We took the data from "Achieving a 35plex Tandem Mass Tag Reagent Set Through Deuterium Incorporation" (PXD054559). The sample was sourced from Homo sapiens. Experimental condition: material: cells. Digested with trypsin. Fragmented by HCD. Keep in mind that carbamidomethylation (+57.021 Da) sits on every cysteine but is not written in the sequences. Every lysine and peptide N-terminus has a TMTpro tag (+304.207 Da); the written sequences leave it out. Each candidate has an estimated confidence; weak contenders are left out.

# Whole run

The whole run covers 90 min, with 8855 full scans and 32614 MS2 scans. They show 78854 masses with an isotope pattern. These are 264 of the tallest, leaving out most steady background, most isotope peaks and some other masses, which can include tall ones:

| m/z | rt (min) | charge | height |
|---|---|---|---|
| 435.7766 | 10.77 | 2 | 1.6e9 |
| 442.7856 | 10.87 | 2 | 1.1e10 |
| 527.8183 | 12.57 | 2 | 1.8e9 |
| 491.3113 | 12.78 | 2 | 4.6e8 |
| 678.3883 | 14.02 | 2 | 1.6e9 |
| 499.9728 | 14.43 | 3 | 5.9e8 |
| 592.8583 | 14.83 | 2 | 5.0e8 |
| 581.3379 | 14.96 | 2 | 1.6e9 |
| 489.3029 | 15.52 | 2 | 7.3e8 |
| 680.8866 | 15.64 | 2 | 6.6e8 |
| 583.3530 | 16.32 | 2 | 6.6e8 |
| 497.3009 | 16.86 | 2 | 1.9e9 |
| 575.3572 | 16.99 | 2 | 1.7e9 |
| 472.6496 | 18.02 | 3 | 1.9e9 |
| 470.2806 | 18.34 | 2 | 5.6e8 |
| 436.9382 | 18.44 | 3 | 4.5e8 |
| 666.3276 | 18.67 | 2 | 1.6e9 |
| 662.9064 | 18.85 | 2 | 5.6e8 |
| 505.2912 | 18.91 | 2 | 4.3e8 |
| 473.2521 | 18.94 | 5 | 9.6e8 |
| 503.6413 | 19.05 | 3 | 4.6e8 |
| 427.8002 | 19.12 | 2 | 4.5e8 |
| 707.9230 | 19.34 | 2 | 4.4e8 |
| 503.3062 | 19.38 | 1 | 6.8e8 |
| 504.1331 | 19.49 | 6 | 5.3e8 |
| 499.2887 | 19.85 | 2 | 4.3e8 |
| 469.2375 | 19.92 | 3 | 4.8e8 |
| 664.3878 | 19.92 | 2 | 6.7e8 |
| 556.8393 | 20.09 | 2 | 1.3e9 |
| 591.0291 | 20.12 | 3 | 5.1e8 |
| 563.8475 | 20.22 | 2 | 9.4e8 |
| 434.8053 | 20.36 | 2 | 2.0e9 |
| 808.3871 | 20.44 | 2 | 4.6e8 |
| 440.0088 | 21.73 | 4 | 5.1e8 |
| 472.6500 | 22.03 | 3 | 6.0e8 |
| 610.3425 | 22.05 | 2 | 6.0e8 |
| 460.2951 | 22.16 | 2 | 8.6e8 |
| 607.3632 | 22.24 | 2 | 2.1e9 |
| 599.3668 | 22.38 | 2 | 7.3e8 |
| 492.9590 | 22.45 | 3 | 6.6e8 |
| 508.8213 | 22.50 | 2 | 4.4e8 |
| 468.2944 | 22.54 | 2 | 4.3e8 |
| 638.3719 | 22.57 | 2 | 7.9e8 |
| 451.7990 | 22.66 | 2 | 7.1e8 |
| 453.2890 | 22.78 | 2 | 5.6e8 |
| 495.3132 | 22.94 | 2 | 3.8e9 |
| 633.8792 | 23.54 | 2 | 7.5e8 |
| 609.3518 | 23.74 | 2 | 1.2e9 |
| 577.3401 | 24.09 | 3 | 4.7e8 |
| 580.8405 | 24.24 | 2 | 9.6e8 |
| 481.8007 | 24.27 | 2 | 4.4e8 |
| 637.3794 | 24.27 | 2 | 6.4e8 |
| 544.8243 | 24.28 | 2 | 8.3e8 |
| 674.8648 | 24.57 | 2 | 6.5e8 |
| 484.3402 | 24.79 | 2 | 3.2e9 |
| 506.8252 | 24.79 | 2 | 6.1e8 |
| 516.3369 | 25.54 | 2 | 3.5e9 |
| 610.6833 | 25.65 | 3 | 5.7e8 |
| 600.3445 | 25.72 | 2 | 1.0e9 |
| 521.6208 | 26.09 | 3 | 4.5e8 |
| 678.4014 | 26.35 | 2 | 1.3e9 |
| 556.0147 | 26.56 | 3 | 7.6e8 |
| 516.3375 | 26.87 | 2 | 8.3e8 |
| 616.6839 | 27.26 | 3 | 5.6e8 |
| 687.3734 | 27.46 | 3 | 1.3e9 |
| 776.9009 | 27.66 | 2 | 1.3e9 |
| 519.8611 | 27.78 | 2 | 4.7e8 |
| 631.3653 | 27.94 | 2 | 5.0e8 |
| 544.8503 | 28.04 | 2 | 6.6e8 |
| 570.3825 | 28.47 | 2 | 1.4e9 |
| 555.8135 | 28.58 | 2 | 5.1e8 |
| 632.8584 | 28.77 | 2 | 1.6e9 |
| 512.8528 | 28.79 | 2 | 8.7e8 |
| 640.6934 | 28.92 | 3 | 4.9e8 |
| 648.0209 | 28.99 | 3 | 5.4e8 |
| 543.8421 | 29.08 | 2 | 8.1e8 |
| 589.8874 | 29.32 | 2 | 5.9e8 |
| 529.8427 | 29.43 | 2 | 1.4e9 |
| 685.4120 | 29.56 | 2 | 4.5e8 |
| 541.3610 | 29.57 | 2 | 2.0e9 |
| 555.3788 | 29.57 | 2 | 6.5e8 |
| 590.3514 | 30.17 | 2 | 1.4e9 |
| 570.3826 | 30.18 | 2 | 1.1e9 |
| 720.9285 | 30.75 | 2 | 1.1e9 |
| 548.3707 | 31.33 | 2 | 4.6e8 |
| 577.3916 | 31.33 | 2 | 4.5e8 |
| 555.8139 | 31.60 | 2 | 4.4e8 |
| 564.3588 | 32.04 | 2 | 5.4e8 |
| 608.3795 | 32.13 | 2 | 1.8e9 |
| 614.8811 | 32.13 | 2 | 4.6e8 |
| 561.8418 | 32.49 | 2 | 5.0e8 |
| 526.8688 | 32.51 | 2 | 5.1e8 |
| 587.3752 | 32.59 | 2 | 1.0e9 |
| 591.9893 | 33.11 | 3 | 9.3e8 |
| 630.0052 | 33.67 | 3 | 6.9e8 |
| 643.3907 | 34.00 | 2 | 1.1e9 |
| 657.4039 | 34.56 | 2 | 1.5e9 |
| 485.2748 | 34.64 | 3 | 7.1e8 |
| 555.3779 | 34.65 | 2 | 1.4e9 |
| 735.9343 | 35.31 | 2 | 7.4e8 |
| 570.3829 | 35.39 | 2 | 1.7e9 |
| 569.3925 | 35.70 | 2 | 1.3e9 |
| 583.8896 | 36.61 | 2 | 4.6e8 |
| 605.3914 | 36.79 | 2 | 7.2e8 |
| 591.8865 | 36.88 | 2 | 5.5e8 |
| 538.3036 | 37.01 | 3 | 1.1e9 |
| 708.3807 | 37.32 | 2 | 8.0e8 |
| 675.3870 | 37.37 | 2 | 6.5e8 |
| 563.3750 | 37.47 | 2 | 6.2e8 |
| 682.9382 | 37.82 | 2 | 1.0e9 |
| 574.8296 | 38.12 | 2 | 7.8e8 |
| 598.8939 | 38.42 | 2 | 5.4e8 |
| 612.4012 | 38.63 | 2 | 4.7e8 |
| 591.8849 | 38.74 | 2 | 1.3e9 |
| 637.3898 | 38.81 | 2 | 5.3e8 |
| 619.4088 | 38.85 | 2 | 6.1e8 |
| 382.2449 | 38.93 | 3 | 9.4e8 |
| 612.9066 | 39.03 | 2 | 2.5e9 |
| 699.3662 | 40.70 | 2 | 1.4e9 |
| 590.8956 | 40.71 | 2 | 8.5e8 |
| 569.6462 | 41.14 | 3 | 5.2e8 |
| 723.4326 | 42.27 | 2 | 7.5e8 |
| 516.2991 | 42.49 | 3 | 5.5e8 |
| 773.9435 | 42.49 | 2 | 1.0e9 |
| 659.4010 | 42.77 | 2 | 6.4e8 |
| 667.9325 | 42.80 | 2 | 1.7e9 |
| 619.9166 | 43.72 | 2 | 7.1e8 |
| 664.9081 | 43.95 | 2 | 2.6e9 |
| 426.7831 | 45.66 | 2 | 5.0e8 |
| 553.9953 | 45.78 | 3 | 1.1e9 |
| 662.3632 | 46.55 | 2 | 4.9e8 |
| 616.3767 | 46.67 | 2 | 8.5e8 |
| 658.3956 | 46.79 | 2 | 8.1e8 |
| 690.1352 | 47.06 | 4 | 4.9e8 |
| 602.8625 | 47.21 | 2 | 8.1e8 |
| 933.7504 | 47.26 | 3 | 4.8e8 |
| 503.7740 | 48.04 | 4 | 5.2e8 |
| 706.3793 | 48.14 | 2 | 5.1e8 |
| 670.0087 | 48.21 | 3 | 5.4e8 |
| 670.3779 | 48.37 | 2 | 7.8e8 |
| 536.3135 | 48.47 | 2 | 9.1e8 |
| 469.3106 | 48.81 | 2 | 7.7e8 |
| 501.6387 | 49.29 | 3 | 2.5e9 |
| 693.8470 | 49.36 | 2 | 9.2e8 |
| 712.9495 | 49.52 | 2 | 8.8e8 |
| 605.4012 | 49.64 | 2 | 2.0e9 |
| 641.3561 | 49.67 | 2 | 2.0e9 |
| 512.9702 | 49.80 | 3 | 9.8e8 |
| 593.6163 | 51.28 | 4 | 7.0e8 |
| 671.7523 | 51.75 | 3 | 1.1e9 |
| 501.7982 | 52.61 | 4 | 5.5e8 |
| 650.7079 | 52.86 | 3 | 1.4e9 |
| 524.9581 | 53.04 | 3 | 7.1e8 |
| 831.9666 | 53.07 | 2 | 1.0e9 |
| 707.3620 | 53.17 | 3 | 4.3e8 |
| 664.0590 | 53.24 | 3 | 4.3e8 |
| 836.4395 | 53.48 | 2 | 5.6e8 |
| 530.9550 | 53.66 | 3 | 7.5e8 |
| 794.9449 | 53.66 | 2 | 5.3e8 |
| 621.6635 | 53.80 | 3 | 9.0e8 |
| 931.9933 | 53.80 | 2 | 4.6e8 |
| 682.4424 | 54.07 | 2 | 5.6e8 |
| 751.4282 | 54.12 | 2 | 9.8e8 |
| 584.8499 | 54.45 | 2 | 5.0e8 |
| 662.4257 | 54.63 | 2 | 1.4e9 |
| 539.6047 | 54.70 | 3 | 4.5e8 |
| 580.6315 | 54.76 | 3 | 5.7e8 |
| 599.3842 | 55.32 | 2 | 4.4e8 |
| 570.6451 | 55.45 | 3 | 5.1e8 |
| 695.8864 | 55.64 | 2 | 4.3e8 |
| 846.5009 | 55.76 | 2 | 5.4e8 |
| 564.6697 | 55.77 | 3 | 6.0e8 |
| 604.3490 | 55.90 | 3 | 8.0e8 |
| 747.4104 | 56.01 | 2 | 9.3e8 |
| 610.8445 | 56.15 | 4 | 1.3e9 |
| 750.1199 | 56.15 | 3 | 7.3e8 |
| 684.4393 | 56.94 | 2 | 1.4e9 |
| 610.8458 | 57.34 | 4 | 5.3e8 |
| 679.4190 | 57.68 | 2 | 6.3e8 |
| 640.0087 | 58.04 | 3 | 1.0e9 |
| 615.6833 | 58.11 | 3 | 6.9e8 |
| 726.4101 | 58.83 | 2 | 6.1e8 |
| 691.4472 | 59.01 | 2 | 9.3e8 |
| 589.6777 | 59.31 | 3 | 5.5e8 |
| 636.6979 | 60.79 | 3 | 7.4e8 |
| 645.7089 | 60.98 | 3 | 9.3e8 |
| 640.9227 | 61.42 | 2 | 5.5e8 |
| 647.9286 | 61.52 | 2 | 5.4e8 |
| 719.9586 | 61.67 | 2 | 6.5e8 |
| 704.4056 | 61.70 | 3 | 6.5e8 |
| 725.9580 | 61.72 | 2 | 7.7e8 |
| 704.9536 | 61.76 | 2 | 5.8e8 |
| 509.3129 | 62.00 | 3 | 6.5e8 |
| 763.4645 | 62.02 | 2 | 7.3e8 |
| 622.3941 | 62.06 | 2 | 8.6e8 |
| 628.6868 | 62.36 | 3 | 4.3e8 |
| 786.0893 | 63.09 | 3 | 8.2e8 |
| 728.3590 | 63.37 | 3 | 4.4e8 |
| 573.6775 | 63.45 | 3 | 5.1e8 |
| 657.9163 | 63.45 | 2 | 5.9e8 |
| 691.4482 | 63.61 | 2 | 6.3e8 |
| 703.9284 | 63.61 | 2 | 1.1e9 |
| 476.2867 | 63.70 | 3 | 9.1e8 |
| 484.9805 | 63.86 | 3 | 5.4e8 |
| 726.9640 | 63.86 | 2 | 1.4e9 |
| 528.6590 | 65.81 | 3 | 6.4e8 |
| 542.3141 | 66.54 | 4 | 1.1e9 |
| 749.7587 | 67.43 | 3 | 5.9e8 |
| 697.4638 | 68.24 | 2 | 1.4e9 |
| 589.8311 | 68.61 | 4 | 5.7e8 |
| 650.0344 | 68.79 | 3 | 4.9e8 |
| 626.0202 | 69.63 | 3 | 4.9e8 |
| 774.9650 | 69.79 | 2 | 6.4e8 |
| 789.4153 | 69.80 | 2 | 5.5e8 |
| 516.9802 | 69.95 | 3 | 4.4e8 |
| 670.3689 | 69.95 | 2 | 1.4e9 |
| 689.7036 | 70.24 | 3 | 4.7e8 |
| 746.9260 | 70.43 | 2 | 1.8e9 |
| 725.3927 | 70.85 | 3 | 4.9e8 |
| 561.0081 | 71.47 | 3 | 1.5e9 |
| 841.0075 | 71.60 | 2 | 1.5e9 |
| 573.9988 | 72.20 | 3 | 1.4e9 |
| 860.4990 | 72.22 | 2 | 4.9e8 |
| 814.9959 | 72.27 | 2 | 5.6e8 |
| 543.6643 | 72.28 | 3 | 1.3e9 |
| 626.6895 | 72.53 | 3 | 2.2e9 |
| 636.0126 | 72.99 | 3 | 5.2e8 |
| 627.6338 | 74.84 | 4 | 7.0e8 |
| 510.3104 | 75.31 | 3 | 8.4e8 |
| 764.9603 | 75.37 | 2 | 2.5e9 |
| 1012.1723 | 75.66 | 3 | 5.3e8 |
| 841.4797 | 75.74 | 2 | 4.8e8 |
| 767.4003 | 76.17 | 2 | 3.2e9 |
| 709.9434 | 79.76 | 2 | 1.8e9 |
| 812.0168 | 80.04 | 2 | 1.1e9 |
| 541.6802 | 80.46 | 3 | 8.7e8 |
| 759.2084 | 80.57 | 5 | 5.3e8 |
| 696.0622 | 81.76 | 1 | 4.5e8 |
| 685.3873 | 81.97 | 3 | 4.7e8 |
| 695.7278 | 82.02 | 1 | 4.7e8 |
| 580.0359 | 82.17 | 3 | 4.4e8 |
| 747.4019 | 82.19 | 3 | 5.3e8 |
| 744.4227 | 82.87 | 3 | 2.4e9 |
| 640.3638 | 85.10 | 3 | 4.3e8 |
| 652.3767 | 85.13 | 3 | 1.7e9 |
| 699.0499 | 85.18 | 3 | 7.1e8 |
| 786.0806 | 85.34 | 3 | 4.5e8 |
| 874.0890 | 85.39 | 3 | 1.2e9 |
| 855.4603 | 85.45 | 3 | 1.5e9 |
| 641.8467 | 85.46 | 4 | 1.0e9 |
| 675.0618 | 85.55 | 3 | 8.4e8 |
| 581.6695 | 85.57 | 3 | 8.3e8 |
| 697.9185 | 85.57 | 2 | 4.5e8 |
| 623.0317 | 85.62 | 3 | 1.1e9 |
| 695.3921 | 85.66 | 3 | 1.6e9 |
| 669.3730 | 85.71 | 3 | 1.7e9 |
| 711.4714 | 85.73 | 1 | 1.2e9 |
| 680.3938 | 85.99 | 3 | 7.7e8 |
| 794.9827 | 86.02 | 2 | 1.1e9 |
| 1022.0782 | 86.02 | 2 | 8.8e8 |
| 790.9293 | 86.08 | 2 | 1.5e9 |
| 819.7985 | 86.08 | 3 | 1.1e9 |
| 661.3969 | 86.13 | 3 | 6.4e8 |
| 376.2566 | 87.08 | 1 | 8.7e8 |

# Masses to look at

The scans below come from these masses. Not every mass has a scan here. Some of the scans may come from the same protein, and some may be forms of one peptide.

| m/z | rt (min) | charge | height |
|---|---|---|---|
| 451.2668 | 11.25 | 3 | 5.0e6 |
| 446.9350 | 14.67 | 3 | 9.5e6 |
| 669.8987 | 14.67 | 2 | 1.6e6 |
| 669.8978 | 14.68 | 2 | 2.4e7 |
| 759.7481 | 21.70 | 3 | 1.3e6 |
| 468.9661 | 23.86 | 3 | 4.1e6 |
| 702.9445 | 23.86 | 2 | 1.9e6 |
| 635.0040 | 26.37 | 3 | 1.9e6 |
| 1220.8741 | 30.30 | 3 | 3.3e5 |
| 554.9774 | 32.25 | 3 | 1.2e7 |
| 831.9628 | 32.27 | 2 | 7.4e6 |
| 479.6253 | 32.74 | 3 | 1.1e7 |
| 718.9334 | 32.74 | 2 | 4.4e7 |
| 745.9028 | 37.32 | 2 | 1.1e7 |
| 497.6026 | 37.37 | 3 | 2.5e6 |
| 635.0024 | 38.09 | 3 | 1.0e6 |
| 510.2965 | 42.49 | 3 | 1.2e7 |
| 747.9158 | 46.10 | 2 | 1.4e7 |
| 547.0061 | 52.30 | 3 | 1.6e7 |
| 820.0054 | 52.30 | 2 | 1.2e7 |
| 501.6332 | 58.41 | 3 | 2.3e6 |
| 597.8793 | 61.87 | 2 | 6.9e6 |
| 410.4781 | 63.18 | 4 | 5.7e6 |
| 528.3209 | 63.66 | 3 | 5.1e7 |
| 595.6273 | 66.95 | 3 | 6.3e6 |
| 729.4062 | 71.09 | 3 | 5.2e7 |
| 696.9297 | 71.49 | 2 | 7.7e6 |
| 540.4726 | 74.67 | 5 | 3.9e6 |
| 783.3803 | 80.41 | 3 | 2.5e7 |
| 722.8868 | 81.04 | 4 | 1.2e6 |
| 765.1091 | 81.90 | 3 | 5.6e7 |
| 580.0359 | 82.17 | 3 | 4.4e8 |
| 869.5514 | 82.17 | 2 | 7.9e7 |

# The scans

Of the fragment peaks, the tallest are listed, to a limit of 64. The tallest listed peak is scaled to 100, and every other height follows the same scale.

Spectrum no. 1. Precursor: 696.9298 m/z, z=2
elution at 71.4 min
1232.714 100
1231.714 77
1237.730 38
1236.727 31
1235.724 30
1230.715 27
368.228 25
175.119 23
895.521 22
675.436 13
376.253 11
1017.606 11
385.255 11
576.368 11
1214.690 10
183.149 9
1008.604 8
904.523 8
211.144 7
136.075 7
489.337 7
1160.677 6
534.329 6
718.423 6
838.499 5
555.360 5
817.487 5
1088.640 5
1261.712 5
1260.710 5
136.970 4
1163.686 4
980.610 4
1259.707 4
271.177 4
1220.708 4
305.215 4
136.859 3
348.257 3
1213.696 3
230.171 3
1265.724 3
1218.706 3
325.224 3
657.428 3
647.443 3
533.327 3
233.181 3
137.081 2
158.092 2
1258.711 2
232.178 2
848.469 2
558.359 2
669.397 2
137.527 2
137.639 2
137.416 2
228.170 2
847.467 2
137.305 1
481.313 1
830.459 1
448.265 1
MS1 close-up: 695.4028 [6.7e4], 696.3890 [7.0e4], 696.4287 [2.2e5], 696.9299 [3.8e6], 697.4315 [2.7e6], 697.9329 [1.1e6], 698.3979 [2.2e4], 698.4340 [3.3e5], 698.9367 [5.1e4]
Fragment matches: 175.119 y1, 385.255 y3, 555.360 y5, 718.423 y6, 817.487 y7, 904.523 y8, 1017.606 y9, 376.253 b1, 489.337 b2, 576.368 b3, 675.436 b4, 838.499 b5, 895.521 b6, 1008.604 b7, 158.092 y1-NH3, 271.177 y2-NH3, 368.228 y3-NH3, 481.313 y4-NH3, 558.359 b3-H2O, 657.428 b4-H2O, 348.257 a1, 647.443 a4, 980.610 a7, 136.075 Imm-Y, 305.215 whole tag
Peptide candidates:
#1 ALSVYGLPIR, 0.99

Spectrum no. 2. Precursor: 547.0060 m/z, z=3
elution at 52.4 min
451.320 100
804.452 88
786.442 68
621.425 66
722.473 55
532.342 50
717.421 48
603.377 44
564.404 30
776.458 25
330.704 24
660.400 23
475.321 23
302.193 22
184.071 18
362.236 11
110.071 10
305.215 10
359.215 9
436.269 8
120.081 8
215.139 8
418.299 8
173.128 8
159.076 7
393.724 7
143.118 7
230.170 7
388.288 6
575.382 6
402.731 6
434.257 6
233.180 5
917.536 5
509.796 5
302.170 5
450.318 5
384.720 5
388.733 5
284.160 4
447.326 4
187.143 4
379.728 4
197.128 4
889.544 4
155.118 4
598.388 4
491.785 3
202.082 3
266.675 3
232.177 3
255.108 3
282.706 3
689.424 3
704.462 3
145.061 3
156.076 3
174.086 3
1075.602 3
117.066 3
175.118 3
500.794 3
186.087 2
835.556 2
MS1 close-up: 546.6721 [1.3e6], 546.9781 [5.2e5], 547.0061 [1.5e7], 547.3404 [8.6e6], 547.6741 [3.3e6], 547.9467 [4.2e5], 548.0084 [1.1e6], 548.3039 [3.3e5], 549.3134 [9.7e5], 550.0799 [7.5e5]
Fragment matches: 451.320 y1, 564.404 y2, 282.706 y2++, 621.425 y3, 722.473 y4, 835.556 y5, 362.236 b1, 475.321 b2, 532.342 b3, 603.377 b4, 660.400 b5, 717.421 b6, 804.452 b7, 917.536 b8, 1075.602 b10, 704.462 y4-H2O, 786.442 b7-H2O, 447.326 a2, 575.382 a4, 689.424 a6, 776.458 a7, 889.544 a8, 117.066 GS-CO internal, 145.061 GS internal, 159.076 TG internal, 184.071 GGS-H2O internal, 186.087 GAG internal, 187.143 IT-CO internal, 197.128 IT-H2O internal, 202.082 GGS internal, 215.139 IT internal, 284.160 SIT-H2O internal, 302.170 SIT internal, 305.215 whole tag
Peptide candidates:
#1 GIGAGGSITGLK, 0.99

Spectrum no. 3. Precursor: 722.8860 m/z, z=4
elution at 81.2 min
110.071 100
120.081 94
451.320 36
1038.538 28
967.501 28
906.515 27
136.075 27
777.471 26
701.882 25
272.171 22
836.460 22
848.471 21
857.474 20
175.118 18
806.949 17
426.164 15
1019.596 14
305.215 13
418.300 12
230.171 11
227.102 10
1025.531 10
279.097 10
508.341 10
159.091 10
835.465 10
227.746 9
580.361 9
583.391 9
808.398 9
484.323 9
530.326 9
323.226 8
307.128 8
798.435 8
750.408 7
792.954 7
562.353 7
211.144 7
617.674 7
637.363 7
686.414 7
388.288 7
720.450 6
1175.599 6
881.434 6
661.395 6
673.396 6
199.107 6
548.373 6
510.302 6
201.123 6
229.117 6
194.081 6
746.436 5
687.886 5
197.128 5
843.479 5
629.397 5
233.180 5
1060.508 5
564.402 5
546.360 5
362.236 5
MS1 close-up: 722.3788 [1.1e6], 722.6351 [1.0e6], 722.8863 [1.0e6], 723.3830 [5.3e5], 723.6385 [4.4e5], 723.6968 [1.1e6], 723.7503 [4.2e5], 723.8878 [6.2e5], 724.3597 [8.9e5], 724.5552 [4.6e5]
Fragment matches: 175.118 y1, 673.396 y6, 836.460 y7, 967.501 y8, 1038.538 y9, 1175.599 y10, 562.353 b3, 637.363 b9++, 701.882 b10++, 750.408 b11++, 806.949 b12++, 857.474 b13++, 617.674 b14+++, 798.435 b12-NH3++, 848.471 b13-H2O++, 110.071 Imm-H, 136.075 Imm-Y, 305.215 whole tag
Peptide candidates:
#1 SLGLVDRNNEPLTHAMYNLASLR, 0.99

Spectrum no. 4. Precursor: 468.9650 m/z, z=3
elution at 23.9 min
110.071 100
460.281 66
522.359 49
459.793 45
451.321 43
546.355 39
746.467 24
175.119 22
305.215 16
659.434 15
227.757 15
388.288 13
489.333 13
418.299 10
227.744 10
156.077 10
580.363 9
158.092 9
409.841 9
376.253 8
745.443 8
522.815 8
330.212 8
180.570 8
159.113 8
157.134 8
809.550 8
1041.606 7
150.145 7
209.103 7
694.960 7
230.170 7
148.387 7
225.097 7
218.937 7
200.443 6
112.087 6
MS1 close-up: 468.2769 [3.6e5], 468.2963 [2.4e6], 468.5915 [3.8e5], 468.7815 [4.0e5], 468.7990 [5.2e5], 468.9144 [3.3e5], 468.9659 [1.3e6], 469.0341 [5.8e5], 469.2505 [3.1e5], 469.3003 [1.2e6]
Fragment matches: 451.321 y1, 522.359 y2, 330.212 y3++, 376.253 b1, 489.333 b2, 546.355 b3, 659.434 b4, 746.467 b5, 209.103 HA internal, 225.097 SH internal, 110.071 Imm-H, 305.215 whole tag
Peptide candidates:
#1 ALGISHAK, 0.95

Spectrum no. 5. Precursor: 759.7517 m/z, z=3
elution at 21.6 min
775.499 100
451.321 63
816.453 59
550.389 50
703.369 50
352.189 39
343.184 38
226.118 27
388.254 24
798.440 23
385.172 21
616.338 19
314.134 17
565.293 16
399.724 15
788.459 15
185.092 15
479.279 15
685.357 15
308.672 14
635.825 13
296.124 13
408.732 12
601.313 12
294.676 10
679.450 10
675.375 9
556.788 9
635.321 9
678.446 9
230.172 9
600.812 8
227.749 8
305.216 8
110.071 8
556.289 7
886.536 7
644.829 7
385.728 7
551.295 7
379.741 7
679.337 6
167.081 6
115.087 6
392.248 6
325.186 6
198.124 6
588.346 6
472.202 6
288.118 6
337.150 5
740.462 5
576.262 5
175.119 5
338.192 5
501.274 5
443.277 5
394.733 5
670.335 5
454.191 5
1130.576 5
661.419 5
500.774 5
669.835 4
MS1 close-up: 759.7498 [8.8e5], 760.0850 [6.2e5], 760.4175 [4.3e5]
Fragment matches: 451.321 y1, 550.389 y2, 678.446 y3, 775.499 y4, 388.254 y4++, 392.248 b1, 479.279 b2, 616.338 b3, 308.672 b3++, 703.369 b4, 352.189 b4++, 816.453 b5, 408.732 b5++, 500.774 b7++, 565.293 b8++, 600.812 b9++, 661.419 y3-NH3, 379.741 y4-NH3++, 886.536 y5-NH3, 685.357 b4-H2O, 343.184 b4-H2O++, 798.440 b5-H2O, 399.724 b5-H2O++, 556.289 b8-H2O++, 635.321 b10-H2O++, 588.346 a3, 675.375 a4, 788.459 a5, 167.081 PS-H2O internal, 185.092 PS internal, 198.124 QP-CO internal, 226.118 QP internal, 288.118 SEA internal, 296.124 PSE-H2O internal, 314.134 PSE internal, 325.186 PQV internal, 385.172 PSEA internal, 472.202 PSEAS internal, 110.071 Imm-H, 305.216 whole tag, 501.274 b7++ 13C, 556.788 b8-H2O++ 13C, 601.313 b9++ 13C, 635.825 b10-H2O++ 13C
Peptide candidates:
#1 SSHSLPSEASSQPQVK, 0.99

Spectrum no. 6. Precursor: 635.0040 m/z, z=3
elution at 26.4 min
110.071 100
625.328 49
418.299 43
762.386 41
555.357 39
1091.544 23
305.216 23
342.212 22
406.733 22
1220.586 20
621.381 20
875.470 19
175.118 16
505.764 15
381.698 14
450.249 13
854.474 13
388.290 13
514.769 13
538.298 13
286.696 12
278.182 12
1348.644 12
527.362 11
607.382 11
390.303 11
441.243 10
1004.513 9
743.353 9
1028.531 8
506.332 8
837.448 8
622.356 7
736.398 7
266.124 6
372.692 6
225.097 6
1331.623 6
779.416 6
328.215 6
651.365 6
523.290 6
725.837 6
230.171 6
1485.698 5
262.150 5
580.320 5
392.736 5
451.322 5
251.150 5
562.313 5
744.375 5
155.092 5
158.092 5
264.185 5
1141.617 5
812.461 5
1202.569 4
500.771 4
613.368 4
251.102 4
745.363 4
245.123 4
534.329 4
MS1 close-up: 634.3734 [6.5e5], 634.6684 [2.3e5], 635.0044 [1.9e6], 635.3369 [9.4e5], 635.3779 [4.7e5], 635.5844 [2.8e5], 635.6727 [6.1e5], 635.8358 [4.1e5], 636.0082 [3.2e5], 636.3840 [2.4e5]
Fragment matches: 175.118 y1, 262.150 y2, 538.298 y4, 625.328 y5, 762.386 y6, 381.698 y6++, 875.470 y7, 1004.513 y8, 1091.544 y9, 1220.586 y10, 1348.644 y11, 1485.698 y12, 743.353 y12++, 418.299 b1, 555.357 b2, 278.182 b2++, 342.212 b3++, 812.461 b4, 406.733 b4++, 450.249 b5++, 1028.531 b6, 514.769 b6++, 1141.617 b7, 158.092 y1-NH3, 245.123 y2-NH3, 744.375 y6-H2O, 745.363 y6-NH3, 372.692 y6-H2O++, 1202.569 y10-H2O, 1331.623 y11-NH3, 441.243 b5-H2O++, 505.764 b6-H2O++, 390.303 a1, 527.362 a2, 225.097 HS internal, 251.102 SY internal, 251.150 LH internal, 266.124 HQ internal, 110.071 Imm-H, 305.216 whole tag
Peptide candidates:
#1 IHQESELHSYLSR, 0.99

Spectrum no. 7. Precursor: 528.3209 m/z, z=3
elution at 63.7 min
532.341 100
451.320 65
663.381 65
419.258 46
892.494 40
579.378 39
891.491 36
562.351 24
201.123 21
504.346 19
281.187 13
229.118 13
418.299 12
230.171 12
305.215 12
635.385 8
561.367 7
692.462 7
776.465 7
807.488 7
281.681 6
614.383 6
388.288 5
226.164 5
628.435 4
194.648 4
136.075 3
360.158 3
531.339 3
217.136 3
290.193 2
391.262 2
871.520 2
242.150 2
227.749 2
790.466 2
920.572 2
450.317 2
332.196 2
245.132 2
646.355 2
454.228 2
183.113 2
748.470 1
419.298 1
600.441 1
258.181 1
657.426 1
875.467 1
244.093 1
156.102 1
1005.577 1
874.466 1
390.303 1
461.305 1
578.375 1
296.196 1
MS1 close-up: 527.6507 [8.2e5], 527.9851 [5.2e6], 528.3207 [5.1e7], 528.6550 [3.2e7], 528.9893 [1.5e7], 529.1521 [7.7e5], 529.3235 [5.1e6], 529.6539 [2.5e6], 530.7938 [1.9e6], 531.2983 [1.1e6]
Fragment matches: 451.320 y1, 226.164 y1++, 579.378 y2, 290.193 y2++, 692.462 y3, 807.488 y4, 920.572 y5, 419.258 b1, 532.341 b2, 663.381 b3, 776.465 b4, 891.491 b5, 561.367 y2-H2O, 562.351 y2-NH3, 281.681 y2-NH3++, 790.466 y4-NH3, 646.355 b3-NH3, 874.466 b5-NH3, 391.262 a1, 504.346 a2, 635.385 a3, 748.470 a4, 201.123 ID-CO internal, 217.136 LM-CO internal, 229.118 ID internal, 242.150 IQ internal, 245.132 LM internal, 360.158 MID internal, 305.215 whole tag, 875.467 b5-NH3 13C, 892.494 b5 13C
Peptide candidates:
#1 NLMIDIQK, 0.99

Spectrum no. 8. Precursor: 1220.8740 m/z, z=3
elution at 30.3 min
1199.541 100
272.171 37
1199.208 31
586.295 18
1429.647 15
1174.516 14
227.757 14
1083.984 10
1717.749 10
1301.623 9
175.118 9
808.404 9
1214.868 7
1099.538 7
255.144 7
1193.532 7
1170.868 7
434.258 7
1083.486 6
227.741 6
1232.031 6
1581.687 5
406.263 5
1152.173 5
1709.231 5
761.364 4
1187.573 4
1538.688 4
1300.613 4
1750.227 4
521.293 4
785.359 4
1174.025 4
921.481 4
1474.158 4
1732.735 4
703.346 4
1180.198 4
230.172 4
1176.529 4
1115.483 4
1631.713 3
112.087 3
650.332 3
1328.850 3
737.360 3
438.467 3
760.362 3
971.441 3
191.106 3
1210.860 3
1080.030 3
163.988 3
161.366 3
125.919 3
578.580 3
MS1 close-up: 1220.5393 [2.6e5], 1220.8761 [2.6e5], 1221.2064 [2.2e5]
Fragment matches: 175.118 y1, 272.171 y2, 586.295 y5, 1099.538 y10, 1300.613 y13, 1429.647 y14, 1631.713 y16, 1174.025 y22++, 434.258 b1, 521.293 b2, 650.332 b3, 737.360 b4, 808.404 b5, 921.481 b6, 1115.483 b17++, 255.144 y2-NH3, 406.263 a1, 112.087 Imm-R-NH3, 1301.623 y13 13C
Peptide candidates:
#1 ESESALM[+15.9949]EDRDESEVSDEGGSPISSEGQEPR with an M+2 precursor, 0.90

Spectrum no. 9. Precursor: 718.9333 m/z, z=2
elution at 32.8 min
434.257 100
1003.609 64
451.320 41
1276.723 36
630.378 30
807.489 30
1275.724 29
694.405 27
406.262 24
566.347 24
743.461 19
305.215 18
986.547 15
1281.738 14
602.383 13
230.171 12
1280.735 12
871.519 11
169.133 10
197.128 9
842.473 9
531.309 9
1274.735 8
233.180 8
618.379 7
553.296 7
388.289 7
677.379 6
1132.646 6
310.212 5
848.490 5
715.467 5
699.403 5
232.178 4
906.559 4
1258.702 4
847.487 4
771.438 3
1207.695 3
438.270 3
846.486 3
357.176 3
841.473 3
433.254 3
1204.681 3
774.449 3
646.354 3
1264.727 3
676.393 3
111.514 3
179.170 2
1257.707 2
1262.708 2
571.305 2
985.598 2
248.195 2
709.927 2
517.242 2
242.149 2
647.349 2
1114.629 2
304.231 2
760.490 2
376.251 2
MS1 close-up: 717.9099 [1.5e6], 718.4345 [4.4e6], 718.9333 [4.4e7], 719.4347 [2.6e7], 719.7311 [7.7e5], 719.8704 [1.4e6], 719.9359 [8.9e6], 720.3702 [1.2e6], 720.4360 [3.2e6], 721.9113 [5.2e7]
Fragment matches: 451.320 y1, 566.347 y2, 694.405 y3, 807.489 y4, 906.559 y5, 1003.609 y6, 434.257 b1, 531.309 b2, 630.378 b3, 743.461 b4, 871.519 b5, 986.547 b6, 676.393 y3-H2O, 677.379 y3-NH3, 985.598 y6-H2O, 406.262 a1, 602.383 a3, 715.467 a4, 709.927 prec-H2O++, 169.133 PV-CO internal, 197.128 PV internal, 242.149 LQ internal, 310.212 PVL internal, 357.176 LQD internal, 438.270 PVLQ internal, 553.296 PVLQD internal, 305.215 whole tag
Peptide candidates:
#1 EPVLQDK, 0.99

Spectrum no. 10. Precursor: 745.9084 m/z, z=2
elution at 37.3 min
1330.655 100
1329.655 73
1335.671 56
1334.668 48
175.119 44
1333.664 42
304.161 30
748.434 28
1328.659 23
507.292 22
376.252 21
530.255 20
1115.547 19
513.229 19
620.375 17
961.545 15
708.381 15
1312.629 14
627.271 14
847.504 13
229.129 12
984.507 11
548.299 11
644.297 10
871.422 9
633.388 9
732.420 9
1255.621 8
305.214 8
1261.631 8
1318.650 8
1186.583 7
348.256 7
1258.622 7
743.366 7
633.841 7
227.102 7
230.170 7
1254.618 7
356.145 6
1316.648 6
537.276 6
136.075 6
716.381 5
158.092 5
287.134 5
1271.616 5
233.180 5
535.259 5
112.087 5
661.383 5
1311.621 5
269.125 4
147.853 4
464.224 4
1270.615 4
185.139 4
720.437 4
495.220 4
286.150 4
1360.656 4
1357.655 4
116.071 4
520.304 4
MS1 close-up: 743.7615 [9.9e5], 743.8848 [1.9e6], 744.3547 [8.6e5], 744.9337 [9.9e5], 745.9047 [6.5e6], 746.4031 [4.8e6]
Fragment matches: 175.119 y1, 304.161 y2, 530.255 y4, 644.297 y5, 743.366 y6, 871.422 y7, 984.507 y8, 1115.547 y9, 376.252 b1, 507.292 b2, 620.375 b3, 748.434 b4, 847.504 b5, 961.545 b6, 158.092 y1-NH3, 286.150 y2-H2O, 287.134 y2-NH3, 513.229 y4-NH3, 627.271 y5-NH3, 348.256 a1, 720.437 a4, 356.145 PEE internal, 112.087 Imm-R-NH3, 305.214 whole tag
Peptide candidates:
#1 AMLQVNPEER, 0.90

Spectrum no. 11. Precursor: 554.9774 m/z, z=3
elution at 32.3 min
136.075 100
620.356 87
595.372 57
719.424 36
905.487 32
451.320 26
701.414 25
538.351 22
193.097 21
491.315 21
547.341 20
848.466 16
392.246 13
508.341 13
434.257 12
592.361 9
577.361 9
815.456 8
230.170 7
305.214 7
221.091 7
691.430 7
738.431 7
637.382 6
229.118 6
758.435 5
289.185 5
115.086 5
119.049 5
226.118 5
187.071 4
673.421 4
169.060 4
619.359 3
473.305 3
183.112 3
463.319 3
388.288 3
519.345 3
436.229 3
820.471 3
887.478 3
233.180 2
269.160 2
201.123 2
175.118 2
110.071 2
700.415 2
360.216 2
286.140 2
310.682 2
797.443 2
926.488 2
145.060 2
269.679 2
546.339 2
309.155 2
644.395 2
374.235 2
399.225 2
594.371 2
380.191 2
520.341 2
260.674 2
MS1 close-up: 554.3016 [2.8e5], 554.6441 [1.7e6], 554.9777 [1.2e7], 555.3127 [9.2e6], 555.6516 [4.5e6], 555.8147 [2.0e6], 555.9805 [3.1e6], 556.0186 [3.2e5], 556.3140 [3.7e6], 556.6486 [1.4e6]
Fragment matches: 451.320 y1, 538.351 y2, 269.679 y2++, 595.372 y3, 758.435 y4, 815.456 y5, 392.246 b1, 491.315 b2, 620.356 b3, 719.424 b4, 848.466 b5, 905.487 b6, 520.341 y2-H2O, 260.674 y2-H2O++, 577.361 y3-H2O, 289.185 y3-H2O++, 797.443 y5-H2O, 399.225 y5-H2O++, 926.488 y6-H2O, 473.305 b2-H2O, 701.414 b4-H2O, 887.478 b6-H2O, 463.319 a2, 592.361 a3, 691.430 a4, 820.471 a5, 145.060 GS internal, 169.060 EG-H2O internal, 187.071 EG internal, 193.097 GY-CO internal, 201.123 VE-CO internal, 221.091 GY internal, 229.118 VE internal, 286.140 VEG internal, 136.075 Imm-Y, 305.214 whole tag
Peptide candidates:
#1 SVEVEGYGSK, 0.99

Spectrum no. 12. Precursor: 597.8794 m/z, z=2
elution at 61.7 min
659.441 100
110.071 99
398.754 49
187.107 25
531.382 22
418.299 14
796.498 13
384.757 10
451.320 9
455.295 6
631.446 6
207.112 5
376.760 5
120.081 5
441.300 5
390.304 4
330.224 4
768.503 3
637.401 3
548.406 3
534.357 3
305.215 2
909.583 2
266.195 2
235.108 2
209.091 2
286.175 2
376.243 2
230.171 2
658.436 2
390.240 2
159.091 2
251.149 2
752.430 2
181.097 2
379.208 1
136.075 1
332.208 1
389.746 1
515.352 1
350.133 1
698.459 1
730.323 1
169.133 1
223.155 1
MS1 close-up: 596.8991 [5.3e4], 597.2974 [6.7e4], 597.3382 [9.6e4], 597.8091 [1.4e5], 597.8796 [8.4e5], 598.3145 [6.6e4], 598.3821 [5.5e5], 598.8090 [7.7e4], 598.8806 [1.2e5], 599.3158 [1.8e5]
Fragment matches: 187.107 y2, 286.175 y3, 418.299 b1, 531.382 b2, 659.441 b3, 796.498 b4, 398.754 b4++, 909.583 b5, 455.295 b5++, 389.746 b4-H2O++, 390.240 b4-NH3++, 390.304 a1, 631.446 a3, 768.503 a4, 223.155 HL-CO internal, 251.149 HL internal, 379.208 IQH internal, 110.071 Imm-H, 305.215 whole tag
Peptide candidates:
#1 IIQHLVPA, 0.98

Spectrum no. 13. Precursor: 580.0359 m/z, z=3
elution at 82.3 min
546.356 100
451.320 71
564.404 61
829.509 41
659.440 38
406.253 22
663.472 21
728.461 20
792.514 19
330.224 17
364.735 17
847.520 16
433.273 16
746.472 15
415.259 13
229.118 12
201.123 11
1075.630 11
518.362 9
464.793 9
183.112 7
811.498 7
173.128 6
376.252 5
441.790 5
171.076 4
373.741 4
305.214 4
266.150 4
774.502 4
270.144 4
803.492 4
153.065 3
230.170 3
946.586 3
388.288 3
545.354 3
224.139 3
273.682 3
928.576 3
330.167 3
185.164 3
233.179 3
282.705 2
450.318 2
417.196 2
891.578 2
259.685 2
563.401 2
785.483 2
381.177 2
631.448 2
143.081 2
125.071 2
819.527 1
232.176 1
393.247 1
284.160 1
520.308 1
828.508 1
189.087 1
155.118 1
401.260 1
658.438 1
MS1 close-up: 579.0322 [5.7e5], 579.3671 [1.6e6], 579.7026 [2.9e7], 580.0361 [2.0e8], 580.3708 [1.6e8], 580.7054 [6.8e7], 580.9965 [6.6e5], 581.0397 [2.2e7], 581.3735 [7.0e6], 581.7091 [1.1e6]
Fragment matches: 451.320 y1, 564.404 y2, 282.705 y2++, 663.472 y3, 792.514 y4, 891.578 y5, 376.252 b1, 433.273 b2, 546.356 b3, 659.440 b4, 746.472 b5, 847.520 b6, 946.586 b7, 1075.630 b8, 774.502 y4-H2O, 415.259 b2-H2O, 728.461 b5-H2O, 829.509 b6-H2O, 928.576 b7-H2O, 518.362 a3, 631.448 a4, 819.527 a6, 171.076 ST-H2O internal, 173.128 IS-CO internal, 183.112 IS-H2O internal, 189.087 ST internal, 201.123 IS internal, 229.118 VE internal, 330.167 TVE internal, 417.196 STVE internal, 305.214 whole tag
Peptide candidates:
#1 AGIISTVEVLK, 0.99

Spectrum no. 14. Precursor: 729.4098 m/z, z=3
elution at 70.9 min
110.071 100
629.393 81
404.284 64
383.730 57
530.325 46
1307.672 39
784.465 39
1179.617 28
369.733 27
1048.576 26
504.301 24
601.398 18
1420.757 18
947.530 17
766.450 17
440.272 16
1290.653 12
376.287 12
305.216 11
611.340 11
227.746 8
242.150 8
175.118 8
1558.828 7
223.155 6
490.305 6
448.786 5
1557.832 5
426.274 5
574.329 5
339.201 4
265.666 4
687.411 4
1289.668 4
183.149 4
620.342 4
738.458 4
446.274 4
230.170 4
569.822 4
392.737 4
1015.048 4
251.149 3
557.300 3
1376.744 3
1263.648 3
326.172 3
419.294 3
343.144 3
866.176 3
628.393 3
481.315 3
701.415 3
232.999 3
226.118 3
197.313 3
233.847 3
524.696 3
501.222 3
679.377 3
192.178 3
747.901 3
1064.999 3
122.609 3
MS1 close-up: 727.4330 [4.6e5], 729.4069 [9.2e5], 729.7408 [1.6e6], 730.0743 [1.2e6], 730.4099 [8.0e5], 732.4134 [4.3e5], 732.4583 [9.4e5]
Fragment matches: 175.118 y1, 446.274 y4, 574.329 y5, 687.411 y6, 784.465 y7, 392.737 y7++, 947.530 y8, 1048.576 y9, 1179.617 y10, 1307.672 y11, 1420.757 y12, 1557.832 y13, 530.325 b2, 629.393 b3, 766.450 b4, 383.730 b4++, 440.272 b5++, 504.301 b6++, 569.822 b7++, 620.342 b8++, 557.300 y5-NH3, 1289.668 y11-H2O, 1290.653 y11-NH3, 611.340 b8-H2O++, 601.398 a3, 738.458 a4, 223.155 HI-CO internal, 242.150 IQ internal, 251.149 HI internal, 339.201 PLQ internal, 110.071 Imm-H, 305.216 whole tag, 1558.828 y13 13C
Peptide candidates:
#1 PQVHIQMTYPLQGLTR, 0.99

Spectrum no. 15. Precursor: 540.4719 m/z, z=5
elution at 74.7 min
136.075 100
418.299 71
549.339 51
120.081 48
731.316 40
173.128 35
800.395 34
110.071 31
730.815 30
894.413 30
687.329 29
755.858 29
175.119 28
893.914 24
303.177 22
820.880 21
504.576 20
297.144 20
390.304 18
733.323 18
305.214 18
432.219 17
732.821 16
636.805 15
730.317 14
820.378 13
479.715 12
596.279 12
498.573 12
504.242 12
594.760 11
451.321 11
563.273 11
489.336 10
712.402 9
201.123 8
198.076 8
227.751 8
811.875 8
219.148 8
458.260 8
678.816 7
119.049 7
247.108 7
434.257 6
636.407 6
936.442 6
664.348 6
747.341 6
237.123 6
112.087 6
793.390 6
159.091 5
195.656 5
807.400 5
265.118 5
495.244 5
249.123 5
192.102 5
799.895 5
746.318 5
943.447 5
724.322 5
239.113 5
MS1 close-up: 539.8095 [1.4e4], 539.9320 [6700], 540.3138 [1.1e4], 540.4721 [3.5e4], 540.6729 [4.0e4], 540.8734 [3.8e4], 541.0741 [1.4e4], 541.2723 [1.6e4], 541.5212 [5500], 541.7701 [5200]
Fragment matches: 175.119 y1, 303.177 y2, 432.219 y3, 297.144 y7+++, 563.273 y9++, 636.805 y10++, 687.329 y11++, 755.858 y12++, 504.242 y12+++, 820.378 y13++, 893.914 y14++, 596.279 y14+++, 943.447 y15++, 418.299 b1, 549.339 b2, 712.402 b3, 265.118 y4-H2O++, 678.816 y11-NH3++, 747.341 y12-NH3++, 811.875 y13-NH3++, 390.304 a1, 173.128 TV-CO internal, 201.123 TV internal, 239.113 HT internal, 249.123 TF internal, 110.071 Imm-H, 112.087 Imm-R-NH3, 120.081 Imm-F, 136.075 Imm-Y, 305.214 whole tag, 504.576 y12+++ 13C, 820.880 y13++ 13C, 894.413 y14++ 13C
Peptide candidates:
#1 IMYTVFEHTFHVREGDEQR, 0.99

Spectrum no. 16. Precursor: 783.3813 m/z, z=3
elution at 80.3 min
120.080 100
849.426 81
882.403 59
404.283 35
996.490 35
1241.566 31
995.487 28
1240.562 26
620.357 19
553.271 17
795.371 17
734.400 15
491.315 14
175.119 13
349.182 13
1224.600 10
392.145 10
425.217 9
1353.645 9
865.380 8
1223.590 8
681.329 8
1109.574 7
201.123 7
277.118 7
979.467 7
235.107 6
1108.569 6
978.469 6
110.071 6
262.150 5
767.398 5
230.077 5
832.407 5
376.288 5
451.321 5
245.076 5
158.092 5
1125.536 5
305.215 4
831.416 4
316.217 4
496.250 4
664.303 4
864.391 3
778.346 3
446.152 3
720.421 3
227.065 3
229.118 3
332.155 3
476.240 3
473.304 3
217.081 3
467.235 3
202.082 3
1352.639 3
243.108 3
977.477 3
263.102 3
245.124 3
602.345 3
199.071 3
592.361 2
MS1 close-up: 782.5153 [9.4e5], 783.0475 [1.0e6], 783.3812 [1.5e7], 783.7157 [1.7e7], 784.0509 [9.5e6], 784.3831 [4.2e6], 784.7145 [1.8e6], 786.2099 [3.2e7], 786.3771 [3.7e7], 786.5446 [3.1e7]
Fragment matches: 175.119 y1, 262.150 y2, 349.182 y3, 496.250 y4, 553.271 y5, 681.329 y6, 795.371 y7, 882.403 y8, 995.487 y9, 1108.569 y10, 1223.590 y11, 1352.639 y12, 404.283 b1, 491.315 b2, 620.357 b3, 734.400 b4, 849.426 b5, 996.490 b6, 1125.536 b7, 1240.562 b8, 1353.645 b9, 158.092 y1-NH3, 245.124 y2-NH3, 332.155 y3-NH3, 664.303 y6-NH3, 778.346 y7-NH3, 864.391 y8-H2O, 865.380 y8-NH3, 977.477 y9-H2O, 473.304 b2-H2O, 602.345 b3-H2O, 831.416 b5-H2O, 979.467 b6-NH3, 376.288 a1, 592.361 a3, 199.071 SE-H2O internal, 201.123 LS internal, 202.082 SN internal, 217.081 SE internal, 227.065 ED-H2O internal, 229.118 DL internal, 230.077 ND internal, 235.107 FS internal, 243.108 NQ internal, 245.076 ED internal, 263.102 DF internal, 277.118 FE internal, 392.145 DFE internal, 446.152 SEND internal, 120.080 Imm-F, 305.215 whole tag, 1109.574 y10 13C, 1224.600 y11 13C, 1241.566 b8 13C
Peptide candidates:
#1 VSENDFEDLLSNQGFSSR, 0.99

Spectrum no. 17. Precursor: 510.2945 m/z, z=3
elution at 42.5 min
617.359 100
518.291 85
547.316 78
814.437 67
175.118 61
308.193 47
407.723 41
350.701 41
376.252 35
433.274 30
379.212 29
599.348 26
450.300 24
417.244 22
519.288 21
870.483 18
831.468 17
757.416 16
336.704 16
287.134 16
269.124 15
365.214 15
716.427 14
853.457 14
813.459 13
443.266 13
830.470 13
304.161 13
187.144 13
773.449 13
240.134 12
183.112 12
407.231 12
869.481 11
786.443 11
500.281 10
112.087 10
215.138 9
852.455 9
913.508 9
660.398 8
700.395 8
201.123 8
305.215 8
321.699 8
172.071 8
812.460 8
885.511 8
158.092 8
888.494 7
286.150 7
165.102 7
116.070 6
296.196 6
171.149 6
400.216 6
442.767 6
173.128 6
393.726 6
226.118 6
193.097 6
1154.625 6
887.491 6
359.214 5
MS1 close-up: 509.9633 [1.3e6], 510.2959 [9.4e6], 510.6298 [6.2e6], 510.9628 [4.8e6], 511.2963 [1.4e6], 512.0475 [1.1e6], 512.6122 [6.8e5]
Fragment matches: -
Peptide candidates: unknown

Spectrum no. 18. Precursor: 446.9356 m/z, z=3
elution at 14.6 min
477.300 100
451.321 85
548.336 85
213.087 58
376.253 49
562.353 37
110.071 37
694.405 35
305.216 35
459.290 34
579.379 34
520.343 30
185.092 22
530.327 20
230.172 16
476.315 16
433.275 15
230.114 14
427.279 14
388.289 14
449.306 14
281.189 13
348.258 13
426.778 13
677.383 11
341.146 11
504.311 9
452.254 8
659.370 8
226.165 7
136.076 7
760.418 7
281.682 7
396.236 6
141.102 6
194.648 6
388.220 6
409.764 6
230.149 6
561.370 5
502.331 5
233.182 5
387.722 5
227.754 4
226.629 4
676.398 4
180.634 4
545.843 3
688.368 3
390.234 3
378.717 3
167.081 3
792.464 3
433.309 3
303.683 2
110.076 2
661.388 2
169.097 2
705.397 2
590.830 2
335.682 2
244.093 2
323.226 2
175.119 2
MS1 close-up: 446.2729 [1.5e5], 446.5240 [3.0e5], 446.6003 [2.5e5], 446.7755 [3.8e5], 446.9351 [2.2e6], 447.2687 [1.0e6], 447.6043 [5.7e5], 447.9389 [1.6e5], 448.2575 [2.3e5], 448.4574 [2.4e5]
Fragment matches: 451.321 y1, 226.165 y1++, 579.379 y2, 694.405 y3, 396.236 y4++, 376.253 b1, 477.300 b2, 548.336 b3, 760.418 b5, 433.309 y1-H2O, 561.370 y2-H2O, 562.353 y2-NH3, 281.682 y2-NH3++, 676.398 y3-H2O, 677.383 y3-NH3, 387.722 y4-NH3++, 459.290 b2-H2O, 530.327 b3-H2O, 348.258 a1, 449.306 a2, 520.343 a3, 141.102 AP-CO internal, 169.097 AP internal, 185.092 PD-CO internal, 213.087 PD internal, 244.093 DQ internal, 341.146 PDQ internal, 305.216 whole tag
Peptide candidates:
#1 ATAPDQK, 0.99

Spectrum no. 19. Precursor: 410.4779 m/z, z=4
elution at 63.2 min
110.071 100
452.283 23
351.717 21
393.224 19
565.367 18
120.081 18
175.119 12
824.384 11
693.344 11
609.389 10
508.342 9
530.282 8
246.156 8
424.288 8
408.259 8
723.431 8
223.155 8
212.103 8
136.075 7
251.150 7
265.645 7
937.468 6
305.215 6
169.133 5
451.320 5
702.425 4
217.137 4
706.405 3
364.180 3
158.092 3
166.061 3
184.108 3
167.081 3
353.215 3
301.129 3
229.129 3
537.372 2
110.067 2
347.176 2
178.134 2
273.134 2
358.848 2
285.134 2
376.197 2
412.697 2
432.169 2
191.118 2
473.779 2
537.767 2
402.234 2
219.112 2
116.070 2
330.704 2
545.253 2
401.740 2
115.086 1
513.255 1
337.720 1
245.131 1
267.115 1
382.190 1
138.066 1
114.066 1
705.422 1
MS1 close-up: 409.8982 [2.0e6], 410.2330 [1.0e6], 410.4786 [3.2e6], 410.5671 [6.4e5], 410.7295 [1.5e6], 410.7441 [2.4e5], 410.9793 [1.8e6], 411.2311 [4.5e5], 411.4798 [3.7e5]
Fragment matches: 175.119 y1, 246.156 y2, 393.224 y3, 530.282 y4, 265.645 y4++, 693.344 y5, 347.176 y5++, 824.384 y6, 412.697 y6++, 937.468 y7, 537.767 y8++, 358.848 y8+++, 452.283 b1, 565.367 b2, 702.425 b3, 351.717 b3++, 408.259 b4++, 473.779 b5++, 158.092 y1-NH3, 229.129 y2-NH3, 376.197 y3-NH3, 513.255 y4-NH3, 424.288 a1, 537.372 a2, 191.118 FA-CO internal, 217.137 LM-CO internal, 219.112 FA internal, 223.155 IH-CO internal, 245.131 LM internal, 251.150 IH internal, 273.134 YH-CO internal, 285.134 HF internal, 301.129 YH internal, 382.190 HLM internal, 432.169 MYH internal, 545.253 HLMY internal, 110.071 Imm-H, 120.081 Imm-F, 136.075 Imm-Y, 305.215 whole tag
Peptide candidates:
#1 FIHLMYHFAR, 0.99

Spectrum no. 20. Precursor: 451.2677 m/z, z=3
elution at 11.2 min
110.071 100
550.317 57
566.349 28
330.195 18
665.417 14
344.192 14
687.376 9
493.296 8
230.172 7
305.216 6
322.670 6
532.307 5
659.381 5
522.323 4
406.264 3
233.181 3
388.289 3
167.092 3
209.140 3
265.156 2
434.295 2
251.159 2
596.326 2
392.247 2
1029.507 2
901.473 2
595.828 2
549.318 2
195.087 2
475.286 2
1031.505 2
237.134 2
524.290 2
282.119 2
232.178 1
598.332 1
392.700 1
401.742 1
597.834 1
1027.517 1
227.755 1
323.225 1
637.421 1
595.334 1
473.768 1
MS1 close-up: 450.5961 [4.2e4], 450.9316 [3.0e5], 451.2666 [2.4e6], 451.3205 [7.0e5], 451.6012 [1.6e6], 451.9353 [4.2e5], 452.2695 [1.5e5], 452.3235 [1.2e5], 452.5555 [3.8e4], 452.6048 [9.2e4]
Fragment matches: 566.349 y2, 665.417 y3, 401.742 y4++, 473.768 y6++, 406.264 b1, 493.296 b2, 550.317 b3, 687.376 b4, 344.192 b4++, 901.473 b6, 434.295 y1-NH3, 549.318 y2-NH3, 475.286 b2-H2O, 532.307 b3-H2O, 522.323 a3, 659.381 a4, 167.092 GH-CO internal, 195.087 GH internal, 209.140 HV-CO internal, 237.134 HV internal, 282.119 SGH internal, 110.071 Imm-H, 305.216 whole tag
Peptide candidates:
#1 TSGHVDK, 0.99

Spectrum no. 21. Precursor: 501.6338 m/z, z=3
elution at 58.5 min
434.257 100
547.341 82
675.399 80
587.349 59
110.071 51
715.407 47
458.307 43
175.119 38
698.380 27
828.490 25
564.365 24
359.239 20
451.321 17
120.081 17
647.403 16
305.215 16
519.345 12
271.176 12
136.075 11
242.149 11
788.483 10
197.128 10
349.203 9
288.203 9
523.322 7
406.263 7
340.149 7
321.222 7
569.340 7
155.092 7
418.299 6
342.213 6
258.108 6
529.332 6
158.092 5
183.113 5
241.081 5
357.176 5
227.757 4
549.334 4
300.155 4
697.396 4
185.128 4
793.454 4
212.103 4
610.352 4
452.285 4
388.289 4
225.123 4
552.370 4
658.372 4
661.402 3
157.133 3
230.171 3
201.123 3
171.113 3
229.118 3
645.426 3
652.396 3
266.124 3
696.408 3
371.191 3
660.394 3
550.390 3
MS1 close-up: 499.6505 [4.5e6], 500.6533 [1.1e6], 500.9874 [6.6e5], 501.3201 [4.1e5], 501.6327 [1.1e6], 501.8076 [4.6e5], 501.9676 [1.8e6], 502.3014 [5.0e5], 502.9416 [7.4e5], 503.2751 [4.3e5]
Fragment matches: 175.119 y1, 288.203 y2, 359.239 y3, 458.307 y4, 587.349 y5, 715.407 y6, 828.490 y7, 434.257 b1, 547.341 b2, 675.399 b3, 788.483 b4, 158.092 y1-NH3, 271.176 y2-NH3, 342.213 y3-NH3, 569.340 y5-H2O, 697.396 y6-H2O, 698.380 y6-NH3, 349.203 y6-H2O++, 529.332 b2-H2O, 658.372 b3-NH3, 406.263 a1, 519.345 a2, 647.403 a3, 157.133 AL-CO internal, 171.113 VA internal, 185.128 AL internal, 201.123 EV-CO internal, 229.118 EV internal, 242.149 LQ internal, 258.108 QE internal, 300.155 EVA internal, 357.176 QEV internal, 371.191 LQE internal, 305.215 whole tag
Peptide candidates:
#1 ELQLQEVALR, 0.99

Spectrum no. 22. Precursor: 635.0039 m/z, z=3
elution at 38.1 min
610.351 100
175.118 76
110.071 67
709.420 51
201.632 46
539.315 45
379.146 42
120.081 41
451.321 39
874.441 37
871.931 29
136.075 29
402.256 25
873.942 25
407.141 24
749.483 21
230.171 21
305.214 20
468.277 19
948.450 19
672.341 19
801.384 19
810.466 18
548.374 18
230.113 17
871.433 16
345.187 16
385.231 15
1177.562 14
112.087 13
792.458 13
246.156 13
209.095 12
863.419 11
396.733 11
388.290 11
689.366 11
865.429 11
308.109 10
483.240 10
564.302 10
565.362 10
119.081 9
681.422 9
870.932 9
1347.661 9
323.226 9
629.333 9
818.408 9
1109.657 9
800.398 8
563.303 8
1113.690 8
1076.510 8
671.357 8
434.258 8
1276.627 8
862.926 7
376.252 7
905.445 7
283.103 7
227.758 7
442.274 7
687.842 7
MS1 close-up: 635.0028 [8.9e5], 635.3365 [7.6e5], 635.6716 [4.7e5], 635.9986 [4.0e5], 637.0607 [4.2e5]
Fragment matches: 175.118 y1, 402.256 y3, 201.632 y3++, 689.366 y6, 345.187 y6++, 818.408 y7, 483.240 y8++, 468.277 b1, 539.315 b2, 610.351 b3, 709.420 b4, 810.466 b5, 385.231 y3-NH3, 671.357 y6-H2O, 672.341 y6-NH3, 800.398 y7-H2O, 801.384 y7-NH3, 948.450 y8-NH3, 1076.510 y9-NH3, 1177.562 y10-NH3, 1276.627 y11-NH3, 1347.661 y12-NH3, 792.458 b5-H2O, 681.422 a4, 629.333 prec-NH3+++, 230.113 TQ internal, 112.087 Imm-R-NH3, 120.081 Imm-F, 136.075 Imm-Y, 305.214 whole tag
Peptide candidates:
#1 YAAVTQFEATDARR, 0.99

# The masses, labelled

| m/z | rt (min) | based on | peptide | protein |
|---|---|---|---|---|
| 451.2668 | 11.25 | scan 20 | TSGHVDK | GARS1 |
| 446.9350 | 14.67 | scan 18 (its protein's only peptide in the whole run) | ATAPDQK | SSNA1 (rests on one peptide) |
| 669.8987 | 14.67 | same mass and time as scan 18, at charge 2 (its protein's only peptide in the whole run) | ATAPDQK | SSNA1 (rests on one peptide) |
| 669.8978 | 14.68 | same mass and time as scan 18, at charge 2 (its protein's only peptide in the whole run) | ATAPDQK | SSNA1 (rests on one peptide) |
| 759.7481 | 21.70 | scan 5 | SSHSLPSEASSQPQVK | SYNJ1 |
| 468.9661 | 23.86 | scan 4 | ALGISHAK | DHX30 |
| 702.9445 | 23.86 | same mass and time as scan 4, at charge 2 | ALGISHAK | DHX30 |
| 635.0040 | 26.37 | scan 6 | IHQESELHSYLSR | STUB1 |
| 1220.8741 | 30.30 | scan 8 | ESESALM[+15.9949]EDRDESEVSDEGGSPISSEGQEPR with an M+2 precursor | GAK |
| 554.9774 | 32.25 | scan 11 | SVEVEGYGSK | DHX30 |
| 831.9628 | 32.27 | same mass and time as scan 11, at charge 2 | SVEVEGYGSK | DHX30 |
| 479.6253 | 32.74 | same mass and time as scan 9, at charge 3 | EPVLQDK | DCAF1 |
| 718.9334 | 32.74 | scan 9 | EPVLQDK | DCAF1 |
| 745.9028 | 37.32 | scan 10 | AMLQVNPEER | GAK |
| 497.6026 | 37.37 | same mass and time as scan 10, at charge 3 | AMLQVNPEER | GAK |
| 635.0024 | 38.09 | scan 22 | YAAVTQFEATDARR | NPEPPS (or a close relative) |
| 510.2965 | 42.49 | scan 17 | no label | - |
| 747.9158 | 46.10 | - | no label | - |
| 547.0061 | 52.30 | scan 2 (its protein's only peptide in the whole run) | GIGAGGSITGLK | DDB2 (rests on one peptide) |
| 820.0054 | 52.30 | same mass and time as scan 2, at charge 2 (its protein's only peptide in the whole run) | GIGAGGSITGLK | DDB2 (rests on one peptide) |
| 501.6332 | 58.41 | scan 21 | ELQLQEVALR | DCAF1 |
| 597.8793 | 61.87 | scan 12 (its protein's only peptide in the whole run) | IIQHLVPA | MCMBP (rests on one peptide) |
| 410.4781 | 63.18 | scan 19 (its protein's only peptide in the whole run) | FIHLMYHFAR | HAUS6 (rests on one peptide) |
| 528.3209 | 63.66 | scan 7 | NLMIDIQK | CADM1 |
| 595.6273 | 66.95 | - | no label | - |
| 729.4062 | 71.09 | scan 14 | PQVHIQMTYPLQGLTR | CADM1 |
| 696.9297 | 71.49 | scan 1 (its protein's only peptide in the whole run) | ALSVYGLPIR | RIOX1 (rests on one peptide) |
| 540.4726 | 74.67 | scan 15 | IMYTVFEHTFHVREGDEQR | GARS1 |
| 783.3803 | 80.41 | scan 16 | VSENDFEDLLSNQGFSSR | GAK |
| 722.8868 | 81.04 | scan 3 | SLGLVDRNNEPLTHAMYNLASLR | DHX30 |
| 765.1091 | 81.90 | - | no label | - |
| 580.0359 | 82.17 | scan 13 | AGIISTVEVLK | NPEPPS |
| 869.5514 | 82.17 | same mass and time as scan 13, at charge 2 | AGIISTVEVLK | NPEPPS |

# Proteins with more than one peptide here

- Scans 3, 4 and 11: 3 peptides of ATP-dependent RNA helicase DHX30 (DHX30, Q7L2E3). These scans cover residues 64-71, 96-105 and 314-336 of its 1194 residues.
- Scans 7 and 14: 2 peptides of Cell adhesion molecule 1 (CADM1, Q9BY67). These scans cover residues 146-153 and 243-258 of its 442 residues.
- Scans 8, 10 and 16: 3 peptides of Cyclin-G-associated kinase (GAK, O14976). These scans cover residues 294-303, 814-844 and 1175-1192 of its 1311 residues.
- Scans 9 and 21: 2 peptides of DDB1- and CUL4-associated factor 1 (DCAF1, Q9Y4B6). These scans cover residues 181-190 and 792-798 of its 1507 residues.
- Scans 13 and 22: 2 peptides of Puromycin-sensitive aminopeptidase (NPEPPS, P55786). These scans cover residues 173-186 and 628-638 of its 919 residues. 1 of the peptides could also come from a close relative.
- Scans 15 and 20: 2 peptides of Glycine--tRNA ligase (GARS1, P41250). These scans cover residues 191-197 and 584-602 of its 739 residues.